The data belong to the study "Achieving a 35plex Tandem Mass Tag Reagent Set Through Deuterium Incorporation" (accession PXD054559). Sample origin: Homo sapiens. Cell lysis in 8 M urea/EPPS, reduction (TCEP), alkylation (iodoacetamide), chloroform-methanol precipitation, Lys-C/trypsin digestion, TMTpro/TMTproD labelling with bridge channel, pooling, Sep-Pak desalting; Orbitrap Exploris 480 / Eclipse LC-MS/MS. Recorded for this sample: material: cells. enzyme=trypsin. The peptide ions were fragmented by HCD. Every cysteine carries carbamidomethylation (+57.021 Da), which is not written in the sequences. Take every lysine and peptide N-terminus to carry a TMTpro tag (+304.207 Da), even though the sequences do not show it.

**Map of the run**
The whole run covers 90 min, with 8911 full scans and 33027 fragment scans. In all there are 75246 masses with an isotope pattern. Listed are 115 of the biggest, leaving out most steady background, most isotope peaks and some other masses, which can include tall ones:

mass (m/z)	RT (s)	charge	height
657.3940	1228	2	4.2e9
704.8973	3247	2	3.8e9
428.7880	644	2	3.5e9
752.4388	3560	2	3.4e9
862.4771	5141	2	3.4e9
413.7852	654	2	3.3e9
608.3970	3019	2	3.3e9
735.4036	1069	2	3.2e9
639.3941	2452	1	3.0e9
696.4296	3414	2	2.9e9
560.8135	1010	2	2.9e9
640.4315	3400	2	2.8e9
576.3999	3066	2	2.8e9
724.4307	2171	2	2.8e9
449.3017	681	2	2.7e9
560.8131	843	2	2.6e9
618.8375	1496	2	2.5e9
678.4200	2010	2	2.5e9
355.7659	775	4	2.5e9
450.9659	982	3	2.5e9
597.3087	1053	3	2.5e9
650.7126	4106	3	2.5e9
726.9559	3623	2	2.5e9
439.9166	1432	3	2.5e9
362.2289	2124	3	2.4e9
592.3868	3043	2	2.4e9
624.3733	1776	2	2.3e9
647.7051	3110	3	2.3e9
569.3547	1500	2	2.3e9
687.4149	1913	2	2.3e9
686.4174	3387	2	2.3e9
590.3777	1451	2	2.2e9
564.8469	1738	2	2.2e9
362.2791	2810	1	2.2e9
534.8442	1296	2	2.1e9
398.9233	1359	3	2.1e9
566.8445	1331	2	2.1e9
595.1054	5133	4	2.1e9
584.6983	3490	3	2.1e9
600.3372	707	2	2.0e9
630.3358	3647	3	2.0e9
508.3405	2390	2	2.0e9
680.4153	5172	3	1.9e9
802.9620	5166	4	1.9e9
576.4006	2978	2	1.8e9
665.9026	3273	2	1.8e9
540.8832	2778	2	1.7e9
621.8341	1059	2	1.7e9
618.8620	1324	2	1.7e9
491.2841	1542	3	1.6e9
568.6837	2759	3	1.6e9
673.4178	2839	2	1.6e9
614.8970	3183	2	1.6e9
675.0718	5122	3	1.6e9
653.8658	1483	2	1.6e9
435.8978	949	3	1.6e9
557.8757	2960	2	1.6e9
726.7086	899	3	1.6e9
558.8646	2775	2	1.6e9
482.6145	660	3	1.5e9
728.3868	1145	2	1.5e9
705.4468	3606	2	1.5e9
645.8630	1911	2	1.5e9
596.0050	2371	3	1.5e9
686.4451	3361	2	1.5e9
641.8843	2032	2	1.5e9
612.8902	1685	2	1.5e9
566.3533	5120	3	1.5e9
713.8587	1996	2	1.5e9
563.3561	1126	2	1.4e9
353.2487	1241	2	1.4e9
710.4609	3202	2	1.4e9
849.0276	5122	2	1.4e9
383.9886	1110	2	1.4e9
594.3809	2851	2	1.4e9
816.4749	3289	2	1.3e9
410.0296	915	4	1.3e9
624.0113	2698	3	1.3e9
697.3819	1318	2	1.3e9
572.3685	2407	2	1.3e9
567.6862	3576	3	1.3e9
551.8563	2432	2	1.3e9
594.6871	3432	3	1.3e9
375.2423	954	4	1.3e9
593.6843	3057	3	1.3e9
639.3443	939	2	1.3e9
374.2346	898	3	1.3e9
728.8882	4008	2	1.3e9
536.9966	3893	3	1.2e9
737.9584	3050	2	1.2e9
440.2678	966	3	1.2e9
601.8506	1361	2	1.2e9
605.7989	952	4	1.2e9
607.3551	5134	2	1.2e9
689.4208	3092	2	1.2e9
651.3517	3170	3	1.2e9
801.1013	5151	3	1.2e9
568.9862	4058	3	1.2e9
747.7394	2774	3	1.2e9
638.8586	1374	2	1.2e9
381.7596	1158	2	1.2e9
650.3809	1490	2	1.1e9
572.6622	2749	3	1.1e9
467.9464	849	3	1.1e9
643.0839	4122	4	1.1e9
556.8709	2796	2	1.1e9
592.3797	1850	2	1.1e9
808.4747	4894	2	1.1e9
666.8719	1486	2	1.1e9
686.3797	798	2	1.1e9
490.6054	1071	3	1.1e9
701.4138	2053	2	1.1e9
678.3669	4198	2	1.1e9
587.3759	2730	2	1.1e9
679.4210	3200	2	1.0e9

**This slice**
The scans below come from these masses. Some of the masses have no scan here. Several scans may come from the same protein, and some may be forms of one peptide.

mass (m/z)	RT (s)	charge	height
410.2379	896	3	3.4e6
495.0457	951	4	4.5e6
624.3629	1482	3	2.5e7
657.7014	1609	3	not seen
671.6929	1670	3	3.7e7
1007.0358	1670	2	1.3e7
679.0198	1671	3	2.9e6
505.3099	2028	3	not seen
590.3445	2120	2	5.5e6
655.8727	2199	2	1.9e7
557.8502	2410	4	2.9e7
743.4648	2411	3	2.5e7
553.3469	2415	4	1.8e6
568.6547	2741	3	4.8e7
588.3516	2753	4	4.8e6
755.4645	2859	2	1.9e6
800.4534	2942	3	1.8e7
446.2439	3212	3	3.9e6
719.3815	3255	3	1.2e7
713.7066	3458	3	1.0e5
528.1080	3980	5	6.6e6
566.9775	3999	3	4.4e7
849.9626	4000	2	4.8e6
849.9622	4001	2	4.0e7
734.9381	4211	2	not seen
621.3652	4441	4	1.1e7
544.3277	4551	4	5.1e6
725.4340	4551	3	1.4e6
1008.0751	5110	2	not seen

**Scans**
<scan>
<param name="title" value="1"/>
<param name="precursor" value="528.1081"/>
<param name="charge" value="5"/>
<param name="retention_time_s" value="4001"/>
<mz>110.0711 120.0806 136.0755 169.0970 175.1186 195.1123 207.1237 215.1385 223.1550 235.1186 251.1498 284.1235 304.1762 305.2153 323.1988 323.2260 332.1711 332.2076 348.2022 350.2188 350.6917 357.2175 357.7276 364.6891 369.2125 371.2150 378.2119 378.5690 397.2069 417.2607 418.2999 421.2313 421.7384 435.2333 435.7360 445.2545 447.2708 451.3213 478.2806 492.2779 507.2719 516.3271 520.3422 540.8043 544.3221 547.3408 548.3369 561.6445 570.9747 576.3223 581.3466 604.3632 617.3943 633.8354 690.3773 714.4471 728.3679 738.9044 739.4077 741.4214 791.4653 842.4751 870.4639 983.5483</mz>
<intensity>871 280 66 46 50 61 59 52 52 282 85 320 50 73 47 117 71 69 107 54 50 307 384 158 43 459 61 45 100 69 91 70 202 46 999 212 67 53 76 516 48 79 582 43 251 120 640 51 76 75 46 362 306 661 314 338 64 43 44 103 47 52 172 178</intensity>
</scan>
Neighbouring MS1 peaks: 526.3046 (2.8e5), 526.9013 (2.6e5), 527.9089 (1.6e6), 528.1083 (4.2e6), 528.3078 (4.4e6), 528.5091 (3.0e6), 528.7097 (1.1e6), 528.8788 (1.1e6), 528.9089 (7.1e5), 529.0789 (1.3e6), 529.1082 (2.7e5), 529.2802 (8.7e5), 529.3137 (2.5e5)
Identified fragments:
451.32 → y1 +K
520.34 → y2 +S[-18.0106]
617.39 → y3 +P
714.45 → y4 +P
357.73 → y4^2
418.30 → b1 +L
547.34 → b2 +E
604.36 → b3 +G
741.42 → b4 +H
371.22 → b4^2
870.46 → b5 +E
435.74 → b5^2
983.55 → b6 +L
492.28 → b6^2
540.80 → b7^2 +P
576.32 → b8^2 +A
633.84 → b9^2 +D
690.38 → b10^2 +L
738.90 → b11^2 +P
570.97 → b13^3 +PH
842.48 → a5
169.10 → PA internal
195.11 → PP internal
207.12 → PH-CO internal
223.16 → HL-CO internal
235.12 → PH internal
251.15 → HL internal
284.12 → PAD internal
332.17 → PPH internal
348.20 → PHL internal
350.22 → HLV internal
397.21 → LPAD internal
445.25 → LPPH internal
447.27 → PHLV internal
544.32 → PPHLV internal
110.07 → immonium H
305.22 → cleaved tag
739.41 → b11^2 isotope
Peptide: LEGHELPADLPPHLVPPS[-18.0106]K, probability 0.90
From: EH domain-containing protein 1 (EHD1, Q9H4M9)

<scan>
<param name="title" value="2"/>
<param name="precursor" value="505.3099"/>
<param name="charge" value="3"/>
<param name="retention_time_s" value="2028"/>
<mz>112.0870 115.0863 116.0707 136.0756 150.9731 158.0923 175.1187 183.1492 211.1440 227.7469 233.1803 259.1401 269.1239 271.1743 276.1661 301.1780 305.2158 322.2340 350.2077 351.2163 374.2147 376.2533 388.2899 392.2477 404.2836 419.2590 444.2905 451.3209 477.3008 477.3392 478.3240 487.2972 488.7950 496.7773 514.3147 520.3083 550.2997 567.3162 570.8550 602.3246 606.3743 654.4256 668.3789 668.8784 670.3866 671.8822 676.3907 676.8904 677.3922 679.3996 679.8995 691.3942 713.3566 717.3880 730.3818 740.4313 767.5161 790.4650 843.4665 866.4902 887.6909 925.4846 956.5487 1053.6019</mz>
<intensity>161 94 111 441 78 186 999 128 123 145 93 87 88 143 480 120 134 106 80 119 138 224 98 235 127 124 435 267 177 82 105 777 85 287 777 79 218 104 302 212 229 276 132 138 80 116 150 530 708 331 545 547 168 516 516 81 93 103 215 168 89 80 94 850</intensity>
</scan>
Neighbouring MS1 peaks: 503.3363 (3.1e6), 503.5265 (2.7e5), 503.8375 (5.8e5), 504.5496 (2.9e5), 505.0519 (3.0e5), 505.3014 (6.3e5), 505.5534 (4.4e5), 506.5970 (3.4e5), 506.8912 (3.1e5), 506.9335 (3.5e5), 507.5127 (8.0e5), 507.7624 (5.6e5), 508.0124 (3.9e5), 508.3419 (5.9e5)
Identified fragments:
175.12 → y1 +R
374.21 → y3 +AQ
487.30 → y4 +L
602.32 → y5 +D
730.38 → y6 +Q
843.47 → y7 +I
956.55 → y8 +L
1053.60 → y9 +P
514.31 → b6^2
570.86 → b7^2 +L
606.37 → b8^2 +A
158.09 → y1-NH3
713.36 → y6-NH3
271.17 → b2-NH3^2
654.43 → b3-NH3
567.32 → PLIQD internal
112.09 → immonium R-NH3
305.22 → cleaved tag
Peptide: RPLIQDLAQR, probability 0.99
From: PDZ domain-containing protein 7 (PDZD7, Q9H5P4)

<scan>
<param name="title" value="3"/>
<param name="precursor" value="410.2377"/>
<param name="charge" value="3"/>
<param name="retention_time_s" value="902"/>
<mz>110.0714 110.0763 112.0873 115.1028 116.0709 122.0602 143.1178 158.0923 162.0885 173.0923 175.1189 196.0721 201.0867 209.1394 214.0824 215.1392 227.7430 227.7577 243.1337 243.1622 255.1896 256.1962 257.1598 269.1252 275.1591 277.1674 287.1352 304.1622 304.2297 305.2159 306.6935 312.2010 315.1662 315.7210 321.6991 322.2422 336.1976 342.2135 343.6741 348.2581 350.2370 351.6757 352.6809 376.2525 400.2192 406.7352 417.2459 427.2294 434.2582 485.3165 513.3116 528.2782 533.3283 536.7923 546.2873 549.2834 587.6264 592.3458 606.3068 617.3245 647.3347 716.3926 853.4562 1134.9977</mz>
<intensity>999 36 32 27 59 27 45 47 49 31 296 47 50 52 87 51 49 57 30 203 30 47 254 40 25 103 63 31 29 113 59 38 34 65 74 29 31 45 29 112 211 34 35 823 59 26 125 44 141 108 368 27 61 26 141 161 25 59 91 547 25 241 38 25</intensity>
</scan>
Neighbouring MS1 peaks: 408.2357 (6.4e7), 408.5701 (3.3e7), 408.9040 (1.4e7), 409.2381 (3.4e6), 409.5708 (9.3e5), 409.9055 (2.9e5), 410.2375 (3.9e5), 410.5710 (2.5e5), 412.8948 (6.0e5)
Identified fragments:
175.12 → y1 +R
304.16 → y2 +E
417.25 → y3 +L
546.29 → y4 +E
617.32 → y5 +A
716.39 → y6 +V
853.46 → y7 +H
427.23 → y7^2
376.25 → b1 +A
513.31 → b2 +H
257.16 → b2^2
306.69 → b3^2 +V
342.21 → b4^2 +A
406.74 → b5^2 +E
158.09 → y1-NH3
287.14 → y2-NH3
400.22 → y3-NH3
528.28 → y4-H2O
348.26 → a1
485.32 → a2
173.09 → AE-CO internal
201.09 → AE internal
215.14 → EL-CO internal
243.13 → EL internal
110.07 → immonium H
112.09 → immonium R-NH3
305.22 → cleaved tag
Peptide: AHVAELER, probability 0.99
From: Chondroitin sulfate synthase 2 (CHPF, Q8IZ52)

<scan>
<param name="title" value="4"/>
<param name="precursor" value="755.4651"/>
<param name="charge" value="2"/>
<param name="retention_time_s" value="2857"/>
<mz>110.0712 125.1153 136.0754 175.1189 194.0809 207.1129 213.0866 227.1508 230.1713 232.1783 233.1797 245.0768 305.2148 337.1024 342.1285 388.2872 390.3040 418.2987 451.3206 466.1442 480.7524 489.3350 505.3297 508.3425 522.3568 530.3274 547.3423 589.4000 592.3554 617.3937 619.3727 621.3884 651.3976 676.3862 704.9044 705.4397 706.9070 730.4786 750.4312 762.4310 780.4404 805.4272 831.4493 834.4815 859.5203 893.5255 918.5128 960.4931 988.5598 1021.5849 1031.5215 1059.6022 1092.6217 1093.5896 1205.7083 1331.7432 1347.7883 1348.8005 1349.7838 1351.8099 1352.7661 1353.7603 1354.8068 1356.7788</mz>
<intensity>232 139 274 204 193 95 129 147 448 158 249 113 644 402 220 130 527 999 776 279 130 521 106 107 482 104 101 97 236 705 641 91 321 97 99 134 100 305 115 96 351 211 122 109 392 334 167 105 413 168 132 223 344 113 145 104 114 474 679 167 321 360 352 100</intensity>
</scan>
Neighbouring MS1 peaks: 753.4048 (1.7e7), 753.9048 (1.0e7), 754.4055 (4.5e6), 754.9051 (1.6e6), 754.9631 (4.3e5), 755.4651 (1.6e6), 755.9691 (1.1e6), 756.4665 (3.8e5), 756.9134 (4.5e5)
Identified fragments:
451.32 → y1 +K
522.36 → y2 +A
651.40 → y3 +E
780.44 → y4 +E
893.53 → y5 +L
1021.58 → y6 +Q
1092.62 → y7 +A
418.30 → b1 +L
489.34 → b2 +A
617.39 → b3 +Q
730.48 → b4 +L
859.52 → b5 +E
988.56 → b6 +E
1059.60 → b7 +A
505.33 → y2-NH3
762.43 → y4-H2O
390.30 → a1
589.40 → a3
305.21 → cleaved tag
Peptide: LAQLEEAK, probability 0.90
From: ATP synthase peripheral stalk subunit b, mitochondrial (ATP5PB, P24539)

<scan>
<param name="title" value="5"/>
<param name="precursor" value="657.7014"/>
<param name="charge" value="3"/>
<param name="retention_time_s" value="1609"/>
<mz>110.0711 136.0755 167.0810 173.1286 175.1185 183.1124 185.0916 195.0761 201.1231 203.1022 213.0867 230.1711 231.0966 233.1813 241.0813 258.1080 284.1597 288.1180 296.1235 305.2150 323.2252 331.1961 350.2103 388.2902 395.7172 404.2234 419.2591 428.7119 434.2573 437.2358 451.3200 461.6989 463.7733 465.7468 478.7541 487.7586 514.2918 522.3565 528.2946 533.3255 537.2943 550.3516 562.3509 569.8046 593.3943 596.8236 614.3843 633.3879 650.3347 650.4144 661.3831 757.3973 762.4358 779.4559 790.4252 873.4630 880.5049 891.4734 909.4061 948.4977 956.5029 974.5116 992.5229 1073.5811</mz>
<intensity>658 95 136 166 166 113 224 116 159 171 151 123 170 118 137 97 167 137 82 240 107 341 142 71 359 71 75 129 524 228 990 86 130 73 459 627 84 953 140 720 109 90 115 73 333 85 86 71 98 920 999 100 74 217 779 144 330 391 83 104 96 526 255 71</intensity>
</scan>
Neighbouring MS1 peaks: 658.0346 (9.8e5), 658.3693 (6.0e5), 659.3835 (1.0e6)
Identified fragments:
451.32 → y1 +K
522.36 → y2 +A
593.39 → y3 +A
650.41 → y4 +G
779.46 → y5 +E
880.50 → y6 +T
434.26 → b1 +E
533.33 → b2 +V
661.38 → b3 +Q
790.43 → b4 +E
891.47 → b5 +T
992.52 → b6 +T
762.44 → y5-NH3
873.46 → b5-H2O
974.51 → b6-H2O
1073.58 → b7-H2O
633.39 → a3
173.13 → TV-CO internal
183.11 → TV-H2O internal
185.09 → TT-H2O internal
201.12 → TV internal
203.10 → TT internal
213.09 → ET-H2O internal
231.10 → ET internal
258.11 → QE internal
288.12 → TEG internal
305.22 → cleaved tag
Peptide: EVQETTVTEGAAK, probability 0.99
From: tRNA (guanine(26)-N(2))-dimethyltransferase (TRMT1, Q9NXH9)

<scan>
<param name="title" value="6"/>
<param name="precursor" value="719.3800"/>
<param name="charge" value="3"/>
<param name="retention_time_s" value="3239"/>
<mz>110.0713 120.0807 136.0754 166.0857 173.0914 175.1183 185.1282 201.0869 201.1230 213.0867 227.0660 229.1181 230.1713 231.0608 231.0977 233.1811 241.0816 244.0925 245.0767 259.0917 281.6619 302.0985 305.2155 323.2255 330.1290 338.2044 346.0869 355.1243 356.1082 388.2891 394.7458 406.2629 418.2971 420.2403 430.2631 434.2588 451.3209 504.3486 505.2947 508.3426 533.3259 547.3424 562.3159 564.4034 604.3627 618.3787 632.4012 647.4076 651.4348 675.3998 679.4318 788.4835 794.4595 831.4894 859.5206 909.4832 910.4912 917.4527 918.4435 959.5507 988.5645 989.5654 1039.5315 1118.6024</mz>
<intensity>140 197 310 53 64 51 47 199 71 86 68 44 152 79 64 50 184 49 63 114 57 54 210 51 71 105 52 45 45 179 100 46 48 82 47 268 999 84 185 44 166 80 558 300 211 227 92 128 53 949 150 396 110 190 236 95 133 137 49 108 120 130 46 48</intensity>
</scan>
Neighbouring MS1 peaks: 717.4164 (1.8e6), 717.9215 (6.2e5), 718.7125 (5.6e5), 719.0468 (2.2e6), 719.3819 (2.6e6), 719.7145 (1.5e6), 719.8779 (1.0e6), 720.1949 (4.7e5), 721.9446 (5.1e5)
Identified fragments:
451.32 → y1 +K
564.40 → y2 +L
679.43 → y3 +D
794.46 → y4 +D
909.48 → y5 +D
434.26 → b1 +E
562.32 → b2 +Q
675.40 → b3 +L
788.48 → b4 +L
859.52 → b5 +A
988.56 → b6 +E
406.26 → a1
647.41 → a3
173.09 → AE-CO internal
185.13 → LA internal
201.09 → AE internal
201.12 → DL-CO internal
227.07 → ED-H2O internal
229.12 → DL internal
231.06 → DD internal
231.10 → EE-CO internal
241.08 → EE-H2O internal
245.08 → ED internal
259.09 → EE internal
330.13 → AEE internal
346.09 → DDD internal
305.22 → cleaved tag
910.49 → y5 isotope
989.57 → b6 isotope
Peptide: EQLLAEEEDDDLK isolated at M+1, probability 0.99
From: Leucine-rich repeat and calponin homology domain-containing protein 2 (LRCH2, Q5VUJ6)

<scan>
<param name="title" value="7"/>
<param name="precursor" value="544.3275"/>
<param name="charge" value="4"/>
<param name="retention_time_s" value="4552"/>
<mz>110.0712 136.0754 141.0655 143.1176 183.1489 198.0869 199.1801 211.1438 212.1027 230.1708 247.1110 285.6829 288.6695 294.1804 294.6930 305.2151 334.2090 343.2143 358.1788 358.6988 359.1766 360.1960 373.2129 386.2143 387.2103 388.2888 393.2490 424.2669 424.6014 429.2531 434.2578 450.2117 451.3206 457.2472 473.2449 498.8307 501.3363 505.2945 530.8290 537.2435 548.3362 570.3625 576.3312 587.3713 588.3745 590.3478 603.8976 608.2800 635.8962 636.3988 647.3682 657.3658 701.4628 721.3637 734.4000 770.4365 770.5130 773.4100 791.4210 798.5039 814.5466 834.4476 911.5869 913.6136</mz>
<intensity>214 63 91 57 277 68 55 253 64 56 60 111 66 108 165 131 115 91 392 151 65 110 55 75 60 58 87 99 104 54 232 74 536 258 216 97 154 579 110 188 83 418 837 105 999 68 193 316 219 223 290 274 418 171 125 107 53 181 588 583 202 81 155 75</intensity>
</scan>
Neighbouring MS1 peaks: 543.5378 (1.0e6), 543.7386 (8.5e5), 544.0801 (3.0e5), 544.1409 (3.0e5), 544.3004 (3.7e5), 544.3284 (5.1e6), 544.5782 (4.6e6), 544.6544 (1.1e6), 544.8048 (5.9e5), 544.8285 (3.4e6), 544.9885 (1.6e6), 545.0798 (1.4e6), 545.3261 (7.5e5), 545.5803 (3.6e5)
Identified fragments:
451.32 → y1 +K
588.37 → y2 +H
294.69 → y2^2
701.46 → y3 +I
814.55 → y4 +I
913.61 → y5 +V
530.83 → y6^2 +M[+15.9949]
587.37 → y7^2 +L
635.90 → y8^2 +P
424.27 → y8^3
434.26 → b1 +E
505.29 → b2 +A
576.33 → b3 +A
647.37 → b4 +A
734.40 → b5 +S
791.42 → b6 +G
498.83 → y6-CH4SO^2
603.90 → y8-CH4SO^2
773.41 → b6-H2O
548.34 → a3
183.15 → LP-CO internal
211.14 → LP internal
247.11 → M[+15.9949]V internal
358.18 → PLM[+15.9949] internal
360.20 → LM[+15.9949]V internal
457.25 → PLM[+15.9949]V internal
110.07 → immonium H
305.22 → cleaved tag
424.60 → y8^3 isotope
636.40 → y8^2 isotope
Peptide: EAAASGLPLM[+15.9949]VIIHK, probability 0.99
From: Thioredoxin domain-containing protein 12 (TXNDC12, O95881)

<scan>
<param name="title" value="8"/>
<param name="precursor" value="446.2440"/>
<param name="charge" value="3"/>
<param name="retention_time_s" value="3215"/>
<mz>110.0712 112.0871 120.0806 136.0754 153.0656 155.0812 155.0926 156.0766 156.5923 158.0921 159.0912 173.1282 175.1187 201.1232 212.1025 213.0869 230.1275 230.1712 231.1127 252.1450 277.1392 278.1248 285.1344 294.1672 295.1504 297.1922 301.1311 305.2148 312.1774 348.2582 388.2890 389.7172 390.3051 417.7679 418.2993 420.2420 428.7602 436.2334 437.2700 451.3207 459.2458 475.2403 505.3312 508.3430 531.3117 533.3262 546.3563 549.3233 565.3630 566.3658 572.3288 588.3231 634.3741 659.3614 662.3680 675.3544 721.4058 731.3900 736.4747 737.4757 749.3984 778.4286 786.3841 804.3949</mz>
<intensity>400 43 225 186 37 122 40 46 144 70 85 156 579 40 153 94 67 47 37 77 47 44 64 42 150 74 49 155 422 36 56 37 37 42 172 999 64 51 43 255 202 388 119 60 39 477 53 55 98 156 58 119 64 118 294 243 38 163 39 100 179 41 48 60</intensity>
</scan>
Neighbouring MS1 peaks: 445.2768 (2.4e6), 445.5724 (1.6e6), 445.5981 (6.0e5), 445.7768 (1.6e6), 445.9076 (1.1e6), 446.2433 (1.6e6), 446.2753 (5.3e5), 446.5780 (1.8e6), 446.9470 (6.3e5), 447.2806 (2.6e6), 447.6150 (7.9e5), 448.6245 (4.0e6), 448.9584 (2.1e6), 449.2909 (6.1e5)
Identified fragments:
175.12 → y1 +R
312.18 → y2 +H
156.59 → y2^2
475.24 → y3 +Y
588.32 → y4 +L
418.30 → b1 +L
505.33 → b2 +S
634.37 → b3 +E
749.40 → b4 +D
158.09 → y1-NH3
294.17 → y2-H2O
295.15 → y2-NH3
731.39 → b4-H2O
390.31 → a1
721.41 → a4
110.07 → immonium H
112.09 → immonium R-NH3
136.08 → immonium Y
305.21 → cleaved tag
Peptide: LSEDLYHR, probability 0.99
From: Chondroitin sulfate synthase 2 (CHPF, Q8IZ52)

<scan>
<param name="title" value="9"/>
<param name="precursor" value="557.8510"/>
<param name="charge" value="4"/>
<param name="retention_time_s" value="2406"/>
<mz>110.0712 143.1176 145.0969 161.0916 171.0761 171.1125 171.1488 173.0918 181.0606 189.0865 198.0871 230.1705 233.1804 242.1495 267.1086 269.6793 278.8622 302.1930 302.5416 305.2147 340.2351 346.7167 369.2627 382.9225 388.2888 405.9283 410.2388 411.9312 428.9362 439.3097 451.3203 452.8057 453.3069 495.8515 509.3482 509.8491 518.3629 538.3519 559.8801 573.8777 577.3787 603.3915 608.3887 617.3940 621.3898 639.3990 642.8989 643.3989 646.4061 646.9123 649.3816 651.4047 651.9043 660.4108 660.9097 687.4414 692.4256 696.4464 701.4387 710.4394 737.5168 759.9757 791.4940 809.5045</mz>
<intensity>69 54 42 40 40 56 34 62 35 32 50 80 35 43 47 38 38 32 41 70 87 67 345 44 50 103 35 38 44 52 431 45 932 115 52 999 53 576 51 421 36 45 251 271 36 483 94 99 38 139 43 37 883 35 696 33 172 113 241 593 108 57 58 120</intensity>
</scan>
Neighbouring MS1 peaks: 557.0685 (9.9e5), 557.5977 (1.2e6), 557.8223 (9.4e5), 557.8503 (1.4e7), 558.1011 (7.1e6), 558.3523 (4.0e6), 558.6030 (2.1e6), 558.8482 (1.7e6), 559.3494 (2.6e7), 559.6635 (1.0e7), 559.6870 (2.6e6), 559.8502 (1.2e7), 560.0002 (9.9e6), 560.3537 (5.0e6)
Identified fragments:
451.32 → y1 +K
538.35 → y2 +S
269.68 → y2^2
639.40 → y3 +T
710.44 → y4 +A
809.50 → y5 +V
737.52 → b1 +K
369.26 → b1^2
453.31 → b3^2 +PA
509.85 → b4^2 +L
573.88 → b5^2 +Q
617.39 → b6^2 +S
660.91 → b7^2 +S
759.98 → b9^2 +VV
621.39 → y3-H2O
692.43 → y4-H2O
346.72 → y4-H2O^2
791.49 → y5-H2O
608.39 → b6-H2O^2
651.90 → b7-H2O^2
701.44 → b8-H2O^2
143.12 → VA-CO internal
145.10 → AT-CO internal
161.09 → TS-CO internal
171.08 → TS-H2O internal
171.11 → VA internal
173.09 → AT internal
189.09 → TS internal
242.15 → LQ internal
410.24 → PALQ internal
305.21 → cleaved tag
Peptide: KPALQSSVVATSK, probability 0.99
From: Pinin (PNN, Q9H307)

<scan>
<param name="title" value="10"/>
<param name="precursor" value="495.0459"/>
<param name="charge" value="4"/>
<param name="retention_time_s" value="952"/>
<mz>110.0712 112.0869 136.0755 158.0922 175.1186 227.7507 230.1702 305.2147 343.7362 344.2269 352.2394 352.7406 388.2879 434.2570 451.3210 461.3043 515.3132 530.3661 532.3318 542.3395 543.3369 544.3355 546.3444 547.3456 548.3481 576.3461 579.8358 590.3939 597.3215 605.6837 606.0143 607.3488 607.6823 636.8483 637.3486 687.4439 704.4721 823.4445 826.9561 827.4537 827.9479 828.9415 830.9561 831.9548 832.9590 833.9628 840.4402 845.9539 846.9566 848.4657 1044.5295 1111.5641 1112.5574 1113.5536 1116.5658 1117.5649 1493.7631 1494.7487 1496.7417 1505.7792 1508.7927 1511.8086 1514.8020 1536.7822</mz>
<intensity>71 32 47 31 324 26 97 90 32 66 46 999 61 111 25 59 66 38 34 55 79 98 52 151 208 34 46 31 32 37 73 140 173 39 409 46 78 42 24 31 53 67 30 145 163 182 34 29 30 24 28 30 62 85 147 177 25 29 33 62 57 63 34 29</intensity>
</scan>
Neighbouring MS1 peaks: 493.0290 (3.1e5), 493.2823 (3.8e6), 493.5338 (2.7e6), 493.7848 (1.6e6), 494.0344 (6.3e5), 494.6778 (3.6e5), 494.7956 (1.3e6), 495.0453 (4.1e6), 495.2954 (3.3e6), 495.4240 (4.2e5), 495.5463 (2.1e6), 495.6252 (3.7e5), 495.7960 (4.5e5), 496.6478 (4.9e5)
Identified fragments:
175.12 → y1 +R
704.47 → y3 +PK
352.74 → y3^2
434.26 → b1 +E
597.32 → b2 +Y
515.31 → b3^2 +K
579.84 → b4^2 +E
637.35 → b5^2 +D
158.09 → y1-NH3
590.39 → y2-NH3
687.44 → y3-NH3
344.23 → y3-NH3^2
840.44 → YKED internal
112.09 → immonium R-NH3
136.08 → immonium Y
305.21 → cleaved tag
Peptide: EYKEDPKR, probability 0.99
From: Serine/threonine-protein kinase VRK1 (VRK1, Q99986)

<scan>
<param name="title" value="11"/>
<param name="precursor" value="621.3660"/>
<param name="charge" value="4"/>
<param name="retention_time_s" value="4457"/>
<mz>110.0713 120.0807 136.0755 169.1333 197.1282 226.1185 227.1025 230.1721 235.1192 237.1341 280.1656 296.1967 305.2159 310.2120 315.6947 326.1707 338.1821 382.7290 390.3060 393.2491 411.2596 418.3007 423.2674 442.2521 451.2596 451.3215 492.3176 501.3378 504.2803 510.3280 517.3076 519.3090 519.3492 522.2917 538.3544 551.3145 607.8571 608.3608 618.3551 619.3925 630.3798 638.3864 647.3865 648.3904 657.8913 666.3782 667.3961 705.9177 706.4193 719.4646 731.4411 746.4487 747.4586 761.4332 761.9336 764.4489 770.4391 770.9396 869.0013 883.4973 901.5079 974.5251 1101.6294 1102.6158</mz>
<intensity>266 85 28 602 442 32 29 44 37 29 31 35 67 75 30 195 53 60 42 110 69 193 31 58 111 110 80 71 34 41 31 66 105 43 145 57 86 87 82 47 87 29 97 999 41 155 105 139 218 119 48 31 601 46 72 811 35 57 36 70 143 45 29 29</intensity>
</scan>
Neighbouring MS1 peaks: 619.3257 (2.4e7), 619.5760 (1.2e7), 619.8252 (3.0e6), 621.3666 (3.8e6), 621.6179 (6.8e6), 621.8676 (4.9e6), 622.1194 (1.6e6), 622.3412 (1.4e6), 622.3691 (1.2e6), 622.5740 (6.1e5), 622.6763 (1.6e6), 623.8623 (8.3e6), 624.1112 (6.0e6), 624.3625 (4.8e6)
Identified fragments:
451.32 → y1 +K
538.35 → y2 +S
667.40 → y3 +E
764.45 → y4 +P
382.73 → y4^2
901.51 → y5 +H
451.26 → y5^2
1101.63 → y7 +TV
551.31 → y7^2
607.86 → y8^2 +L
705.92 → y10^2 +PV
770.44 → y11^2 +E
418.30 → b1 +L
519.35 → b2 +T
648.39 → b3 +E
747.46 → b4 +V
746.45 → y4-H2O
883.50 → y5-H2O
442.25 → y5-H2O^2
761.43 → y11-H2O^2
761.93 → y11-NH3^2
501.34 → b2-H2O
630.38 → b3-H2O
390.31 → a1
719.46 → a4
169.13 → VP-CO internal
197.13 → VP internal
227.10 → EP internal
235.12 → HP internal
237.13 → VH internal
296.20 → VPV internal
310.21 → PVL internal
326.17 → EVP internal
338.18 → TVH internal
411.26 → PVLT internal
510.33 → PVLTV internal
522.29 → PVEPV internal
647.39 → PVLTVH internal
110.07 → immonium H
305.22 → cleaved tag
608.36 → y8^2 isotope
706.42 → y10^2 isotope
770.94 → y11^2 isotope
Peptide: LTEVPVEPVLTVHPESK, probability 0.99
From: Pinin (PNN, Q9H307)

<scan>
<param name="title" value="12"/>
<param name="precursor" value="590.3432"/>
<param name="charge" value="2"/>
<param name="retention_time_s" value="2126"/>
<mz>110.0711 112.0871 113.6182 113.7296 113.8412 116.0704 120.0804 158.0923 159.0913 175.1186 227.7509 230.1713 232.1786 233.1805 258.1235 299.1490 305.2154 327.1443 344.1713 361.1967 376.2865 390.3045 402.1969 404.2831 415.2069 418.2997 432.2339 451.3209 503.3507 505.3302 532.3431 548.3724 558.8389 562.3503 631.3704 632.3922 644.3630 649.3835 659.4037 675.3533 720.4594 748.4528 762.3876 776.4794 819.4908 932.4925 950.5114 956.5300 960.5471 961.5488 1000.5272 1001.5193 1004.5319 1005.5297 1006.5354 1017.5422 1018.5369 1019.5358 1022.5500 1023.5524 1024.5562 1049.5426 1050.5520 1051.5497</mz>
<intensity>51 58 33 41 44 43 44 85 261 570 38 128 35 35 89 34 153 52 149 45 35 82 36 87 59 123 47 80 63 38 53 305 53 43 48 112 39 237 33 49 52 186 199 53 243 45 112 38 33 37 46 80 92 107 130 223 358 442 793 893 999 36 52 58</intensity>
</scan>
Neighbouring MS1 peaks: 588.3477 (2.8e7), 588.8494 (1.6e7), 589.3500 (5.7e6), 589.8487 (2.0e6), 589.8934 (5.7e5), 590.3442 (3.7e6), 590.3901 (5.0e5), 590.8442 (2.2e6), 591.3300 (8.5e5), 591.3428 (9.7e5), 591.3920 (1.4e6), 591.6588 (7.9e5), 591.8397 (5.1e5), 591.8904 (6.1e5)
Identified fragments:
175.12 → y1 +R
361.20 → y2 +W
432.23 → y3 +A
675.35 → y6 +GSV
762.39 → y7 +S
418.30 → b1 +I
505.33 → b2 +S
562.35 → b3 +G
649.38 → b4 +S
748.45 → b5 +V
819.49 → b6 +A
158.09 → y1-NH3
344.17 → y2-NH3
415.21 → y3-NH3
631.37 → b4-H2O
390.30 → a1
720.46 → a5
112.09 → immonium R-NH3
159.09 → immonium W
305.22 → cleaved tag
Peptide: ISGSVAWR, probability 0.99
From: Peptide-N(4)-(N-acetyl-beta-glucosaminyl)asparagine amidase (NGLY1, Q96IV0)

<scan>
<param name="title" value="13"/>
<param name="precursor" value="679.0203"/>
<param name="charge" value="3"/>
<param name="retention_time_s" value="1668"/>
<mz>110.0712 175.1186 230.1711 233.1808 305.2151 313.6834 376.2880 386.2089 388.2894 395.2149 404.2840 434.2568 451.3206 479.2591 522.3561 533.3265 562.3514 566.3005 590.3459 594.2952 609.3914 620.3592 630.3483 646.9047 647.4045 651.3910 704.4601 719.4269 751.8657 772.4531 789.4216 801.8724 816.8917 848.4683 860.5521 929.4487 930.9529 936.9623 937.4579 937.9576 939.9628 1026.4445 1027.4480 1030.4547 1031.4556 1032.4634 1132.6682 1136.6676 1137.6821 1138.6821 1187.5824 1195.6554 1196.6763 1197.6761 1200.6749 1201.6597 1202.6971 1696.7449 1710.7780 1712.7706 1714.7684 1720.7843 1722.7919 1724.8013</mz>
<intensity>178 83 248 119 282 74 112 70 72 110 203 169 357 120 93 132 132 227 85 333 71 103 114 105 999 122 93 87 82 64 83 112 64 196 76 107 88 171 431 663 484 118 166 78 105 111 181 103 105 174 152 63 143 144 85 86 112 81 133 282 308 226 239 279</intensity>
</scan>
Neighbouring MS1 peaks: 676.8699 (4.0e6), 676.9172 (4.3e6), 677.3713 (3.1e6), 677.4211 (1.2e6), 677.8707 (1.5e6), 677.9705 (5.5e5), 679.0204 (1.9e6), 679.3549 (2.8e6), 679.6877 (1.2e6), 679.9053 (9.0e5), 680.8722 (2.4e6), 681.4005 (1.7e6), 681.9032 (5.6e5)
Identified fragments:
451.32 → y1 +K
609.39 → y3 +AS
1187.58 → y8
594.30 → y8^2
751.87 → y11^2 +SVE
404.28 → b1 +V
533.33 → b2 +E
620.36 → b3 +S
719.43 → b4 +V
848.47 → b5 +E
376.29 → a1
305.22 → cleaved tag
Peptide: VESVEPSENEASK, carrying a sodium ion in place of a proton (+21.982 Da) at an undetermined site, probability 0.90
From: Pinin (PNN, Q9H307)

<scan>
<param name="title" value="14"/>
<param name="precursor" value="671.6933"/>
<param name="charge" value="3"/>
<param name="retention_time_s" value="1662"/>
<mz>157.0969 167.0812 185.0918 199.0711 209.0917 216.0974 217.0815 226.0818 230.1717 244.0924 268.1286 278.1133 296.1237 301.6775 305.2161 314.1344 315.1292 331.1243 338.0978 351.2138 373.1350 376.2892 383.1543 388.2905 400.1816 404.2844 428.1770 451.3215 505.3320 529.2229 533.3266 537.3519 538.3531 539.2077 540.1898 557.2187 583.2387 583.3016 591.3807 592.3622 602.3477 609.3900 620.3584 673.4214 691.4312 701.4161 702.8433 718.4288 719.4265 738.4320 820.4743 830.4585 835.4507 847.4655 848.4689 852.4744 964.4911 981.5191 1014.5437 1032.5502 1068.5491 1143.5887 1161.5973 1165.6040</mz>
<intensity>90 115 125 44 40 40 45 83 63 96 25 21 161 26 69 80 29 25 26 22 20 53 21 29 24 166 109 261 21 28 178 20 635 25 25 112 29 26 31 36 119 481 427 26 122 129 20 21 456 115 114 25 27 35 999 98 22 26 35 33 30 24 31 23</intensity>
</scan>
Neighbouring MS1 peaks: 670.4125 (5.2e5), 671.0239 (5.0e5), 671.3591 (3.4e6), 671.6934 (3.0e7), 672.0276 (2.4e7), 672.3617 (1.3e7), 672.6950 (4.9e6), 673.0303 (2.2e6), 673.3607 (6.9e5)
Relative to scan 13, this peptide measures about 21.98 Da lighter. The peaks in common include that scan's b1, b2, b3, b4, b5, y1 and y3. Shifted by that mass, divided by the ion's charge: that scan's y8 to 1165.60, y8^2 to 583.30.
Identified fragments:
451.32 → y1 +K
538.35 → y2 +S
609.39 → y3 +A
738.43 → y4 +E
852.47 → y5 +N
981.52 → y6 +E
1068.55 → y7 +S
1165.60 → y8 +P
583.30 → y8^2
404.28 → b1 +V
533.33 → b2 +E
620.36 → b3 +S
719.43 → b4 +V
848.47 → b5 +E
1032.55 → b7 +PS
1161.60 → b8 +E
591.38 → y3-H2O
835.45 → y5-NH3
964.49 → y6-NH3
602.35 → b3-H2O
701.42 → b4-H2O
830.46 → b5-H2O
1014.54 → b7-H2O
1143.59 → b8-H2O
376.29 → a1
505.33 → a2
592.36 → a3
691.43 → a4
820.47 → a5
157.10 → PS-CO internal
167.08 → PS-H2O internal
185.09 → PS internal
199.07 → ES-H2O internal
216.10 → EN-CO internal
217.08 → ES internal
226.08 → EN-H2O internal
244.09 → EN internal
296.12 → EPS-H2O internal
314.13 → EPS internal
315.13 → NEA internal
331.12 → SEN internal
373.14 → ENE internal
428.18 → PSEN internal
557.22 → PSENE internal
305.22 → cleaved tag
Peptide: VESVEPSENEASK, probability 0.99
From: Pinin (PNN, Q9H307)

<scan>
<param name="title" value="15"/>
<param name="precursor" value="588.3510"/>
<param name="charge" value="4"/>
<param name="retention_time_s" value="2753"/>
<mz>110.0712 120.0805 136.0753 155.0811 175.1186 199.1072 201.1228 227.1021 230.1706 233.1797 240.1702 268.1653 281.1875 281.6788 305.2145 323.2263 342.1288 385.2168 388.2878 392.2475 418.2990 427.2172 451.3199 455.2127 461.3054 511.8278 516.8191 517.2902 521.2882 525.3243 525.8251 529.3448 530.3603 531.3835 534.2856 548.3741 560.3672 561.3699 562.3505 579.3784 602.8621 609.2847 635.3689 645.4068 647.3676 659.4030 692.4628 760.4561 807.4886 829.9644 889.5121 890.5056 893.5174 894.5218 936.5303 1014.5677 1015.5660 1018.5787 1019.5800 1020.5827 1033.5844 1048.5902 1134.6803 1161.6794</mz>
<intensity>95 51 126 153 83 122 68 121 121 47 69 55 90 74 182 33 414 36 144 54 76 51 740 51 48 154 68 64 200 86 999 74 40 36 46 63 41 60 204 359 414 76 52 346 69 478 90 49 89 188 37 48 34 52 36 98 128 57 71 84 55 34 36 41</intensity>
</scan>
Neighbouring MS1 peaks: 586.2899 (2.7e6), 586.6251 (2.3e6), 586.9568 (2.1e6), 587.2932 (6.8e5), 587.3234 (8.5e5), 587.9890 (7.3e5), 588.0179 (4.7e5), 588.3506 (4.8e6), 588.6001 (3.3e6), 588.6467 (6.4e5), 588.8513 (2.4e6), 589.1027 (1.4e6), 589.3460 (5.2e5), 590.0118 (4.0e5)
Identified fragments:
451.32 → y1 +K
579.38 → y2 +Q
692.46 → y3 +L
807.49 → y4 +D
936.53 → y5 +E
1033.58 → y6 +P
517.29 → y6^2
392.25 → b1 +S
521.29 → b2 +E
525.83 → b4^2 +PK
602.86 → b6^2 +PG
659.40 → b7^2 +L
829.96 → b10^2 +PED
561.37 → y2-H2O
562.35 → y2-NH3
281.68 → y2-NH3^2
1015.57 → y6-H2O
516.82 → b4-H2O^2
155.08 → PG internal
199.11 → EP-CO internal
227.10 → EP internal
268.17 → PGL internal
342.13 → PED internal
455.21 → LPED internal
530.36 → PK internal
609.28 → PGLPED internal
305.21 → cleaved tag
Peptide: SEPKPGLPEDLQK, probability 0.99
From: Protein CMSS1 (CMSS1, Q9BQ75)

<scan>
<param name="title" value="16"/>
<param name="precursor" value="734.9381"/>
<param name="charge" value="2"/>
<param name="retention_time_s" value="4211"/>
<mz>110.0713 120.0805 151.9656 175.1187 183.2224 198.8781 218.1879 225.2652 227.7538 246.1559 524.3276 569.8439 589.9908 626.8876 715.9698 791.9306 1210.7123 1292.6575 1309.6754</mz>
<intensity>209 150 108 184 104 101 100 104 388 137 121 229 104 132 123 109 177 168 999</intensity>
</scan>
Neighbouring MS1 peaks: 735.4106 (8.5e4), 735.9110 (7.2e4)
Identified fragments: none made
Peptide: no reliable match

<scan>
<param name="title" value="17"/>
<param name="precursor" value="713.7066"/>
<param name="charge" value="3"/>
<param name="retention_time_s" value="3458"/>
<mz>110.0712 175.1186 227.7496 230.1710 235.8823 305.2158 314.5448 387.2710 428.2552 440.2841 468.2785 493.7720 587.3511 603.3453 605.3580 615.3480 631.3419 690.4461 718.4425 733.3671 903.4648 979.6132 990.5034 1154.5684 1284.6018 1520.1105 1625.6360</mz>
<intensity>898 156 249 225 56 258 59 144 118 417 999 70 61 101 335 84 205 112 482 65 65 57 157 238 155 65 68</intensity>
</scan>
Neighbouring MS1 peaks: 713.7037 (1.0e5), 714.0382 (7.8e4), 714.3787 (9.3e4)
Identified fragments:
175.12 → y1 +R
387.27 → y3 +VI
733.37 → y6 +CAD
903.46 → y8 +AV
990.50 → y9 +S
1284.60 → y11 +MY
605.36 → b3 +VSN
718.44 → b4 +L
428.26 → b5^2 +H
493.77 → b6^2 +M
587.35 → b3-H2O
690.45 → a4
110.07 → immonium H
305.22 → cleaved tag
Peptide: VSNLHMYSAVCADVIR, probability 0.99
From: Translation initiation factor eIF2B subunit epsilon (EIF2B5, Q13144)

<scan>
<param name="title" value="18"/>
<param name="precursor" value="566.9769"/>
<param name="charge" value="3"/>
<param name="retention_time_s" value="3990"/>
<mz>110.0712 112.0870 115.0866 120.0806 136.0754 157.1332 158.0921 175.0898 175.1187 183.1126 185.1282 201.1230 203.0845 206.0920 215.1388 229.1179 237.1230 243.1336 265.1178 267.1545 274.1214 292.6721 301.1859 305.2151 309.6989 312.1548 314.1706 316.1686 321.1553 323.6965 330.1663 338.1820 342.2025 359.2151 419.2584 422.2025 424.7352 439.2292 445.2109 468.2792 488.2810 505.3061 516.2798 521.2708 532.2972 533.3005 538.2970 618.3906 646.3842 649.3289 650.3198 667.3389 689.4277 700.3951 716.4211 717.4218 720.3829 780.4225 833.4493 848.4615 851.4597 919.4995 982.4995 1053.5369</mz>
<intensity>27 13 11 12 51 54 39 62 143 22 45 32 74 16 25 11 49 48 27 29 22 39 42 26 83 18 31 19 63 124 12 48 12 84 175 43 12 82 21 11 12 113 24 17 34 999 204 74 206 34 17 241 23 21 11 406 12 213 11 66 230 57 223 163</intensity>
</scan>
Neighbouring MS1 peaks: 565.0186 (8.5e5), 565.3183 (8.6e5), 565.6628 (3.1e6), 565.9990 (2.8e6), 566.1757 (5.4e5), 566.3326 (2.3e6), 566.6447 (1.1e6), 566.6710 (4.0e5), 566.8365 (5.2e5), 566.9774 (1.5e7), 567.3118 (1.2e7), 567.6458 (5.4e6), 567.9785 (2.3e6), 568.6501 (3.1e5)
Identified fragments:
175.12 → y1 +R
338.18 → y2 +Y
439.23 → y3 +T
538.30 → y4 +V
667.34 → y5 +E
780.42 → y6 +L
851.46 → y7 +A
982.50 → y8 +M
1053.54 → y9 +A
419.26 → b1 +N
533.30 → b2 +N
646.38 → b3 +I
717.42 → b4 +A
848.46 → b5 +M
919.50 → b6 +A
158.09 → y1-NH3
321.16 → y2-NH3
422.20 → y3-NH3
521.27 → y4-NH3
649.33 → y5-H2O
650.32 → y5-NH3
833.45 → y7-H2O
700.40 → b4-NH3
505.31 → a2
618.39 → a3
689.43 → a4
157.13 → IA-CO internal
175.09 → AM-CO internal
183.11 → VT-H2O internal
185.13 → IA internal
201.12 → VT internal
203.08 → AM internal
215.14 → LE-CO internal
229.12 → EV internal
237.12 → TY-CO internal
243.13 → LE internal
265.12 → TY internal
274.12 → AMA internal
312.15 → EVT-H2O internal
314.17 → ALE internal
316.17 → IAM internal
330.17 → EVT internal
342.20 → LEV internal
445.21 → MALE internal
112.09 → immonium R-NH3
136.08 → immonium Y
305.22 → cleaved tag
Peptide: NNIAMALEVTYR, probability 0.99
From: ATP synthase peripheral stalk subunit b, mitochondrial (ATP5PB, P24539)

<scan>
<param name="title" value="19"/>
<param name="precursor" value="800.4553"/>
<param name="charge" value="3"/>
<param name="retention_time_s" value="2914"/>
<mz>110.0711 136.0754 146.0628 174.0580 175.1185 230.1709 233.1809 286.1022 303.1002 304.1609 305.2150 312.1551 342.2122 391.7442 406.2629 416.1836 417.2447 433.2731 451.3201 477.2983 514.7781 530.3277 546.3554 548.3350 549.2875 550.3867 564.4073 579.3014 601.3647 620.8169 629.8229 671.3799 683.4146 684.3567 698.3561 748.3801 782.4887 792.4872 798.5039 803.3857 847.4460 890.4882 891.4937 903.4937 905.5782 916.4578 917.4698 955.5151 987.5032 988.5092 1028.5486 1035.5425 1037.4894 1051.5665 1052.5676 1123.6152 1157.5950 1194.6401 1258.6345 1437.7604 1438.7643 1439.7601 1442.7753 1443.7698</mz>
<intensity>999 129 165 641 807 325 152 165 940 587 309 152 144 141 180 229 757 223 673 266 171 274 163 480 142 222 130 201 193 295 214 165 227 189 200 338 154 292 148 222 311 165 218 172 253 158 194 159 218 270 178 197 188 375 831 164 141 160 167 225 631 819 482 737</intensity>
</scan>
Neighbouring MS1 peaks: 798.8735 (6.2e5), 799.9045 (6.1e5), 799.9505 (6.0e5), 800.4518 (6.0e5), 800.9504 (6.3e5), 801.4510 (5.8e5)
Identified fragments:
451.32 → y1 +K
550.39 → y2 +V
792.49 → y4 +NQ
905.58 → y5 +I
433.27 → b1 +Q
546.36 → b2 +L
683.41 → b3 +H
342.21 → b3^2
782.49 → b4 +V
391.74 → b4^2
1028.55 → b6 +MD
514.78 → b6^2
1157.60 → b7 +E
579.30 → b7^2
1258.63 → b8 +T
629.82 → b8^2
698.36 → b9^2 +H
620.82 → b8-H2O^2
110.07 → immonium H
305.22 → cleaved tag
Peptide: QLHVMDETHVINQVK, probability 0.90
From: Actin-related protein 6 (ACTR6, Q9GZN1)

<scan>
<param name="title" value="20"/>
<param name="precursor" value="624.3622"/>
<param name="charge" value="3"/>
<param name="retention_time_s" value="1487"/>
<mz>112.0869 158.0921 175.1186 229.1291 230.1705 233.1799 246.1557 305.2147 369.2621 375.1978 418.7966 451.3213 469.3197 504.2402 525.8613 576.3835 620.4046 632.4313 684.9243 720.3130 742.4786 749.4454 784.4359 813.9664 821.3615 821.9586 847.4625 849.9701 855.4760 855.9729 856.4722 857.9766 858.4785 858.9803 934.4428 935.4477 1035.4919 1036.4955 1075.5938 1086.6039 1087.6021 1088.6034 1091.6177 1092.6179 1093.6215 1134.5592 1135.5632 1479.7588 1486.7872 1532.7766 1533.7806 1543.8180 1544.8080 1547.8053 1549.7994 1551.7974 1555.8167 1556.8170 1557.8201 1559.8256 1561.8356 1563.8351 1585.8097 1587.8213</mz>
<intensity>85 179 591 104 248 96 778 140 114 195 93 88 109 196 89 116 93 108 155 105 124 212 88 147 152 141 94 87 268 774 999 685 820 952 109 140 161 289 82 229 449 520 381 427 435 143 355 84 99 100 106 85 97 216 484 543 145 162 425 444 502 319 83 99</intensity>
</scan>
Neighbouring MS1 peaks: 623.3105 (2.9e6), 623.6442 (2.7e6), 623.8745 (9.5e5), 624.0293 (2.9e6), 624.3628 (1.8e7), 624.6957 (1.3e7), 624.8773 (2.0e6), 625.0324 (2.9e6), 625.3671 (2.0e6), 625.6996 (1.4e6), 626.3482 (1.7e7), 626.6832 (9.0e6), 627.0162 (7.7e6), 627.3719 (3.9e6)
Identified fragments:
175.12 → y1 +R
246.16 → y2 +A
375.20 → y3 +E
504.24 → y4 +E
158.09 → y1-NH3
229.13 → y2-NH3
112.09 → immonium R-NH3
305.21 → cleaved tag
Peptide: LRMKTEEEAR, probability 0.75; or other, probability 0.25
From: Dynein regulatory complex protein 9 (IQCG, Q9H095), if the peptide is right

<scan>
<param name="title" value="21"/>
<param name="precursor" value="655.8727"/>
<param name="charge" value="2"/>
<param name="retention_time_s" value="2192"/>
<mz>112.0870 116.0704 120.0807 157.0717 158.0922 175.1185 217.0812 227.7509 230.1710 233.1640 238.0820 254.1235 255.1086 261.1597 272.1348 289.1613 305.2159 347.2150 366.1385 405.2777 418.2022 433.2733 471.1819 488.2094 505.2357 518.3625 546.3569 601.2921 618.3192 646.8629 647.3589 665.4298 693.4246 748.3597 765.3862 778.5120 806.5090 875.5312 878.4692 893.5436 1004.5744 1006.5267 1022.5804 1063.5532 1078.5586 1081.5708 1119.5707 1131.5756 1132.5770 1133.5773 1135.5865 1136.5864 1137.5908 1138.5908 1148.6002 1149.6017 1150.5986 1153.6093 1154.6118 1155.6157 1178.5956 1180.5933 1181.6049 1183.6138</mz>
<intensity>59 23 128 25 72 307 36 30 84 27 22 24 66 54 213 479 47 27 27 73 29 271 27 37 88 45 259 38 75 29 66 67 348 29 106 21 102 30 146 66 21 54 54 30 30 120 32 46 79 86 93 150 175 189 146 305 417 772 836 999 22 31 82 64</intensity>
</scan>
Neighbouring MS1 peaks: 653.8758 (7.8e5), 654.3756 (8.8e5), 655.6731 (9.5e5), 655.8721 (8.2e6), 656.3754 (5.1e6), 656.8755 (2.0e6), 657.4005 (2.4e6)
Identified fragments:
175.12 → y1 +R
289.16 → y2 +N
418.20 → y3 +E
505.24 → y4 +S
618.32 → y5 +L
765.39 → y6 +F
878.47 → y7 +L
433.27 → b1 +Q
546.36 → b2 +L
693.42 → b3 +F
806.51 → b4 +L
893.54 → b5 +S
1022.58 → b6 +E
158.09 → y1-NH3
272.13 → y2-NH3
488.21 → y4-NH3
601.29 → y5-NH3
748.36 → y6-NH3
875.53 → b5-H2O
1004.57 → b6-H2O
405.28 → a1
518.36 → a2
665.43 → a3
778.51 → a4
646.86 → precursor-H2O^2
647.36 → precursor-NH3^2
112.09 → immonium R-NH3
120.08 → immonium F
305.22 → cleaved tag
Peptide: QLFLSENR, probability 0.99
From: Peptide-N(4)-(N-acetyl-beta-glucosaminyl)asparagine amidase (NGLY1, Q96IV0)

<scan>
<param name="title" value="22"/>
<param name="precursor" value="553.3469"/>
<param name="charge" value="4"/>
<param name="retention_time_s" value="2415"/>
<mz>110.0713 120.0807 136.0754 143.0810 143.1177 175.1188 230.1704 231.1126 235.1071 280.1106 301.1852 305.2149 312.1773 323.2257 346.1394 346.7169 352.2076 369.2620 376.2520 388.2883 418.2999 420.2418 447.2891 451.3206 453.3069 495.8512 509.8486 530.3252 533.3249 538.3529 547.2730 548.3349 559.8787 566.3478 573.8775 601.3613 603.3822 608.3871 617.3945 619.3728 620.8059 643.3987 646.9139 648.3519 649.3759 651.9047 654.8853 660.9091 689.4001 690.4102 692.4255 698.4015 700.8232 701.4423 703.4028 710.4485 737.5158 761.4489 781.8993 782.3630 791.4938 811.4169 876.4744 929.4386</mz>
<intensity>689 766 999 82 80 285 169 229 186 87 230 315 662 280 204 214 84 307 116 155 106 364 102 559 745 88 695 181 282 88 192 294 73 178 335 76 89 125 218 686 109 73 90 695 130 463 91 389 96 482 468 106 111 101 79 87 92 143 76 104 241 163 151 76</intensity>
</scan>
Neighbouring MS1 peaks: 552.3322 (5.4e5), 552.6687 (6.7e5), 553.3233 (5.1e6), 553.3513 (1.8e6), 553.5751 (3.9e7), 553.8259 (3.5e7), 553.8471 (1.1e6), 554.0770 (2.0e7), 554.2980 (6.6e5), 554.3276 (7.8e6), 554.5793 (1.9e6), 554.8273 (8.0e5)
Relative to scan 9, this peptide measures about 18.02 Da lighter. Shared peaks include scan 9's b1^2, b3^2, b4^2, b5^2, b6^2, b7^2, y1 and y2. Moved by the same mass: scan 9's y4 to 692.43, y5 to 791.49.
Identified fragments:
451.32 → y1 +K
538.35 → y2 +S
692.43 → y4 +AT[-18.0106]
346.72 → y4^2
791.49 → y5 +V
737.52 → b1 +K
369.26 → b1^2
453.31 → b3^2 +PA
509.85 → b4^2 +L
573.88 → b5^2 +Q
617.39 → b6^2 +S
660.91 → b7^2 +S
710.45 → b8^2 +V
603.38 → y3-H2O
608.39 → b6-H2O^2
651.90 → b7-H2O^2
701.44 → b8-H2O^2
305.21 → cleaved tag
Peptide: KPALQSSVVAT[-18.0106]SK, probability 0.85; or other, probability 0.15
From: Pinin (PNN, Q9H307)

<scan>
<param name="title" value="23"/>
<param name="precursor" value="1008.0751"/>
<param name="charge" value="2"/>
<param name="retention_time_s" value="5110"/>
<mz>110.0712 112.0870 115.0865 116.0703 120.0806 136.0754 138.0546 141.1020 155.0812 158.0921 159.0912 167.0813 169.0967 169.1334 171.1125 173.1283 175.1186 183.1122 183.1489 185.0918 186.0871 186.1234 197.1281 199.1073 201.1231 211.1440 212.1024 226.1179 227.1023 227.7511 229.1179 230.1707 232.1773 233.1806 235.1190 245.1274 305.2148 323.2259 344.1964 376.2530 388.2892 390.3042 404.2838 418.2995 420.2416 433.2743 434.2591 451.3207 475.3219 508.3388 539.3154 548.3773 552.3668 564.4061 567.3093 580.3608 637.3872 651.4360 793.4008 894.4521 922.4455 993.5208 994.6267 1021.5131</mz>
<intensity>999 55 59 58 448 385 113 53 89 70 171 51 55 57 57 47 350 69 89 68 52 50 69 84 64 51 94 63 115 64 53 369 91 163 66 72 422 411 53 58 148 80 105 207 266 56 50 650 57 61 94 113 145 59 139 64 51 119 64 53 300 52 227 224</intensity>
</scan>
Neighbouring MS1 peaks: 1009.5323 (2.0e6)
Identified fragments:
451.32 → y1 +K
552.37 → y2 +T
651.44 → y3 +V
994.63 → y6 +PFV
420.24 → b1 +D
567.31 → b2 +F
793.40 → b4 +PE
922.45 → b5 +E
1021.51 → b6 +V
539.32 → a2
894.45 → a5
993.52 → a6
344.20 → VPF internal
120.08 → immonium F
305.21 → cleaved tag
Peptide: DFPEEVPFVVTK, probability 0.99
From: GEM-interacting protein (GMIP, Q9P107)

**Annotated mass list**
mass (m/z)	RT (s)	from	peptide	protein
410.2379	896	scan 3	AHVAELER	CHPF
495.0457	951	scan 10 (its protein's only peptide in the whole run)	EYKEDPKR	VRK1 (rests on one peptide)
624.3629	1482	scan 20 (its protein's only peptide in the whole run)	LRMKTEEEAR (uncertain)	IQCG, if the peptide is right (rests on one peptide)
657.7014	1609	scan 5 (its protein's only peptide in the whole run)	EVQETTVTEGAAK	TRMT1 (rests on one peptide)
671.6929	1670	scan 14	VESVEPSENEASK	PNN
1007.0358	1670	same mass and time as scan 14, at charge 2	VESVEPSENEASK	PNN
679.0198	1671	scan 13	VESVEPSENEASK + a sodium ion in place of a proton (+21.982 Da) (site open)	PNN
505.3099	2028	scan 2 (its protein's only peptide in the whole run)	RPLIQDLAQR	PDZD7 (rests on one peptide)
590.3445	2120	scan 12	ISGSVAWR	NGLY1
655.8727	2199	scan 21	QLFLSENR	NGLY1
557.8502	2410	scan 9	KPALQSSVVATSK	PNN
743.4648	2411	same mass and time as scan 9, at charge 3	KPALQSSVVATSK	PNN
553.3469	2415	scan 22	KPALQSSVVAT[-18.0106]SK	PNN
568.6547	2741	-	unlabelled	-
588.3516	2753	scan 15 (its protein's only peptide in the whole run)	SEPKPGLPEDLQK	CMSS1 (rests on one peptide)
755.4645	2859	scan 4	LAQLEEAK	ATP5PB
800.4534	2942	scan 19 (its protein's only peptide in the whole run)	QLHVMDETHVINQVK	ACTR6 (rests on one peptide)
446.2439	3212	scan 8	LSEDLYHR	CHPF
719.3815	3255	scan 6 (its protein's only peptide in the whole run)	EQLLAEEEDDDLK isolated at M+1	LRCH2 (rests on one peptide)
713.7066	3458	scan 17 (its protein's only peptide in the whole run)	VSNLHMYSAVCADVIR	EIF2B5 (rests on one peptide)
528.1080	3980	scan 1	LEGHELPADLPPHLVPPS[-18.0106]K	EHD1
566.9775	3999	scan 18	NNIAMALEVTYR	ATP5PB
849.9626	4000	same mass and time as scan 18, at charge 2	NNIAMALEVTYR	ATP5PB
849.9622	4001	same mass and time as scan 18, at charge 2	NNIAMALEVTYR	ATP5PB
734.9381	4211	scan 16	unlabelled	-
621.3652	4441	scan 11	LTEVPVEPVLTVHPESK	PNN
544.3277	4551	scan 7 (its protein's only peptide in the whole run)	EAAASGLPLM[+15.9949]VIIHK	TXNDC12 (rests on one peptide)
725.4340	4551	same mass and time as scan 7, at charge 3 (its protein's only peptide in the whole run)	EAAASGLPLM[+15.9949]VIIHK	TXNDC12 (rests on one peptide)
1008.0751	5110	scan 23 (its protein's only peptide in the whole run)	DFPEEVPFVVTK	GMIP (rests on one peptide)

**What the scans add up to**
- Scans 3 and 8: 2 peptides of Chondroitin sulfate synthase 2 (CHPF, Q8IZ52). These scans cover residues 568-575 and 740-747 of its 775 residues.
- Scans 4 and 18: 2 peptides of ATP synthase peripheral stalk subunit b, mitochondrial (ATP5PB, P24539). These scans cover residues 132-139 and 172-183 of its 256 residues.
- Scans 9, 11, 13, 14 and 22: 3 peptides of Pinin (PNN, Q9H307). These scans cover residues 109-121, 411-423 and 537-553 of its 717 residues.
- Scans 12 and 21: 2 peptides of Peptide-N(4)-(N-acetyl-beta-glucosaminyl)asparagine amidase (NGLY1, Q96IV0). These scans cover residues 422-429 and 459-466 of its 654 residues.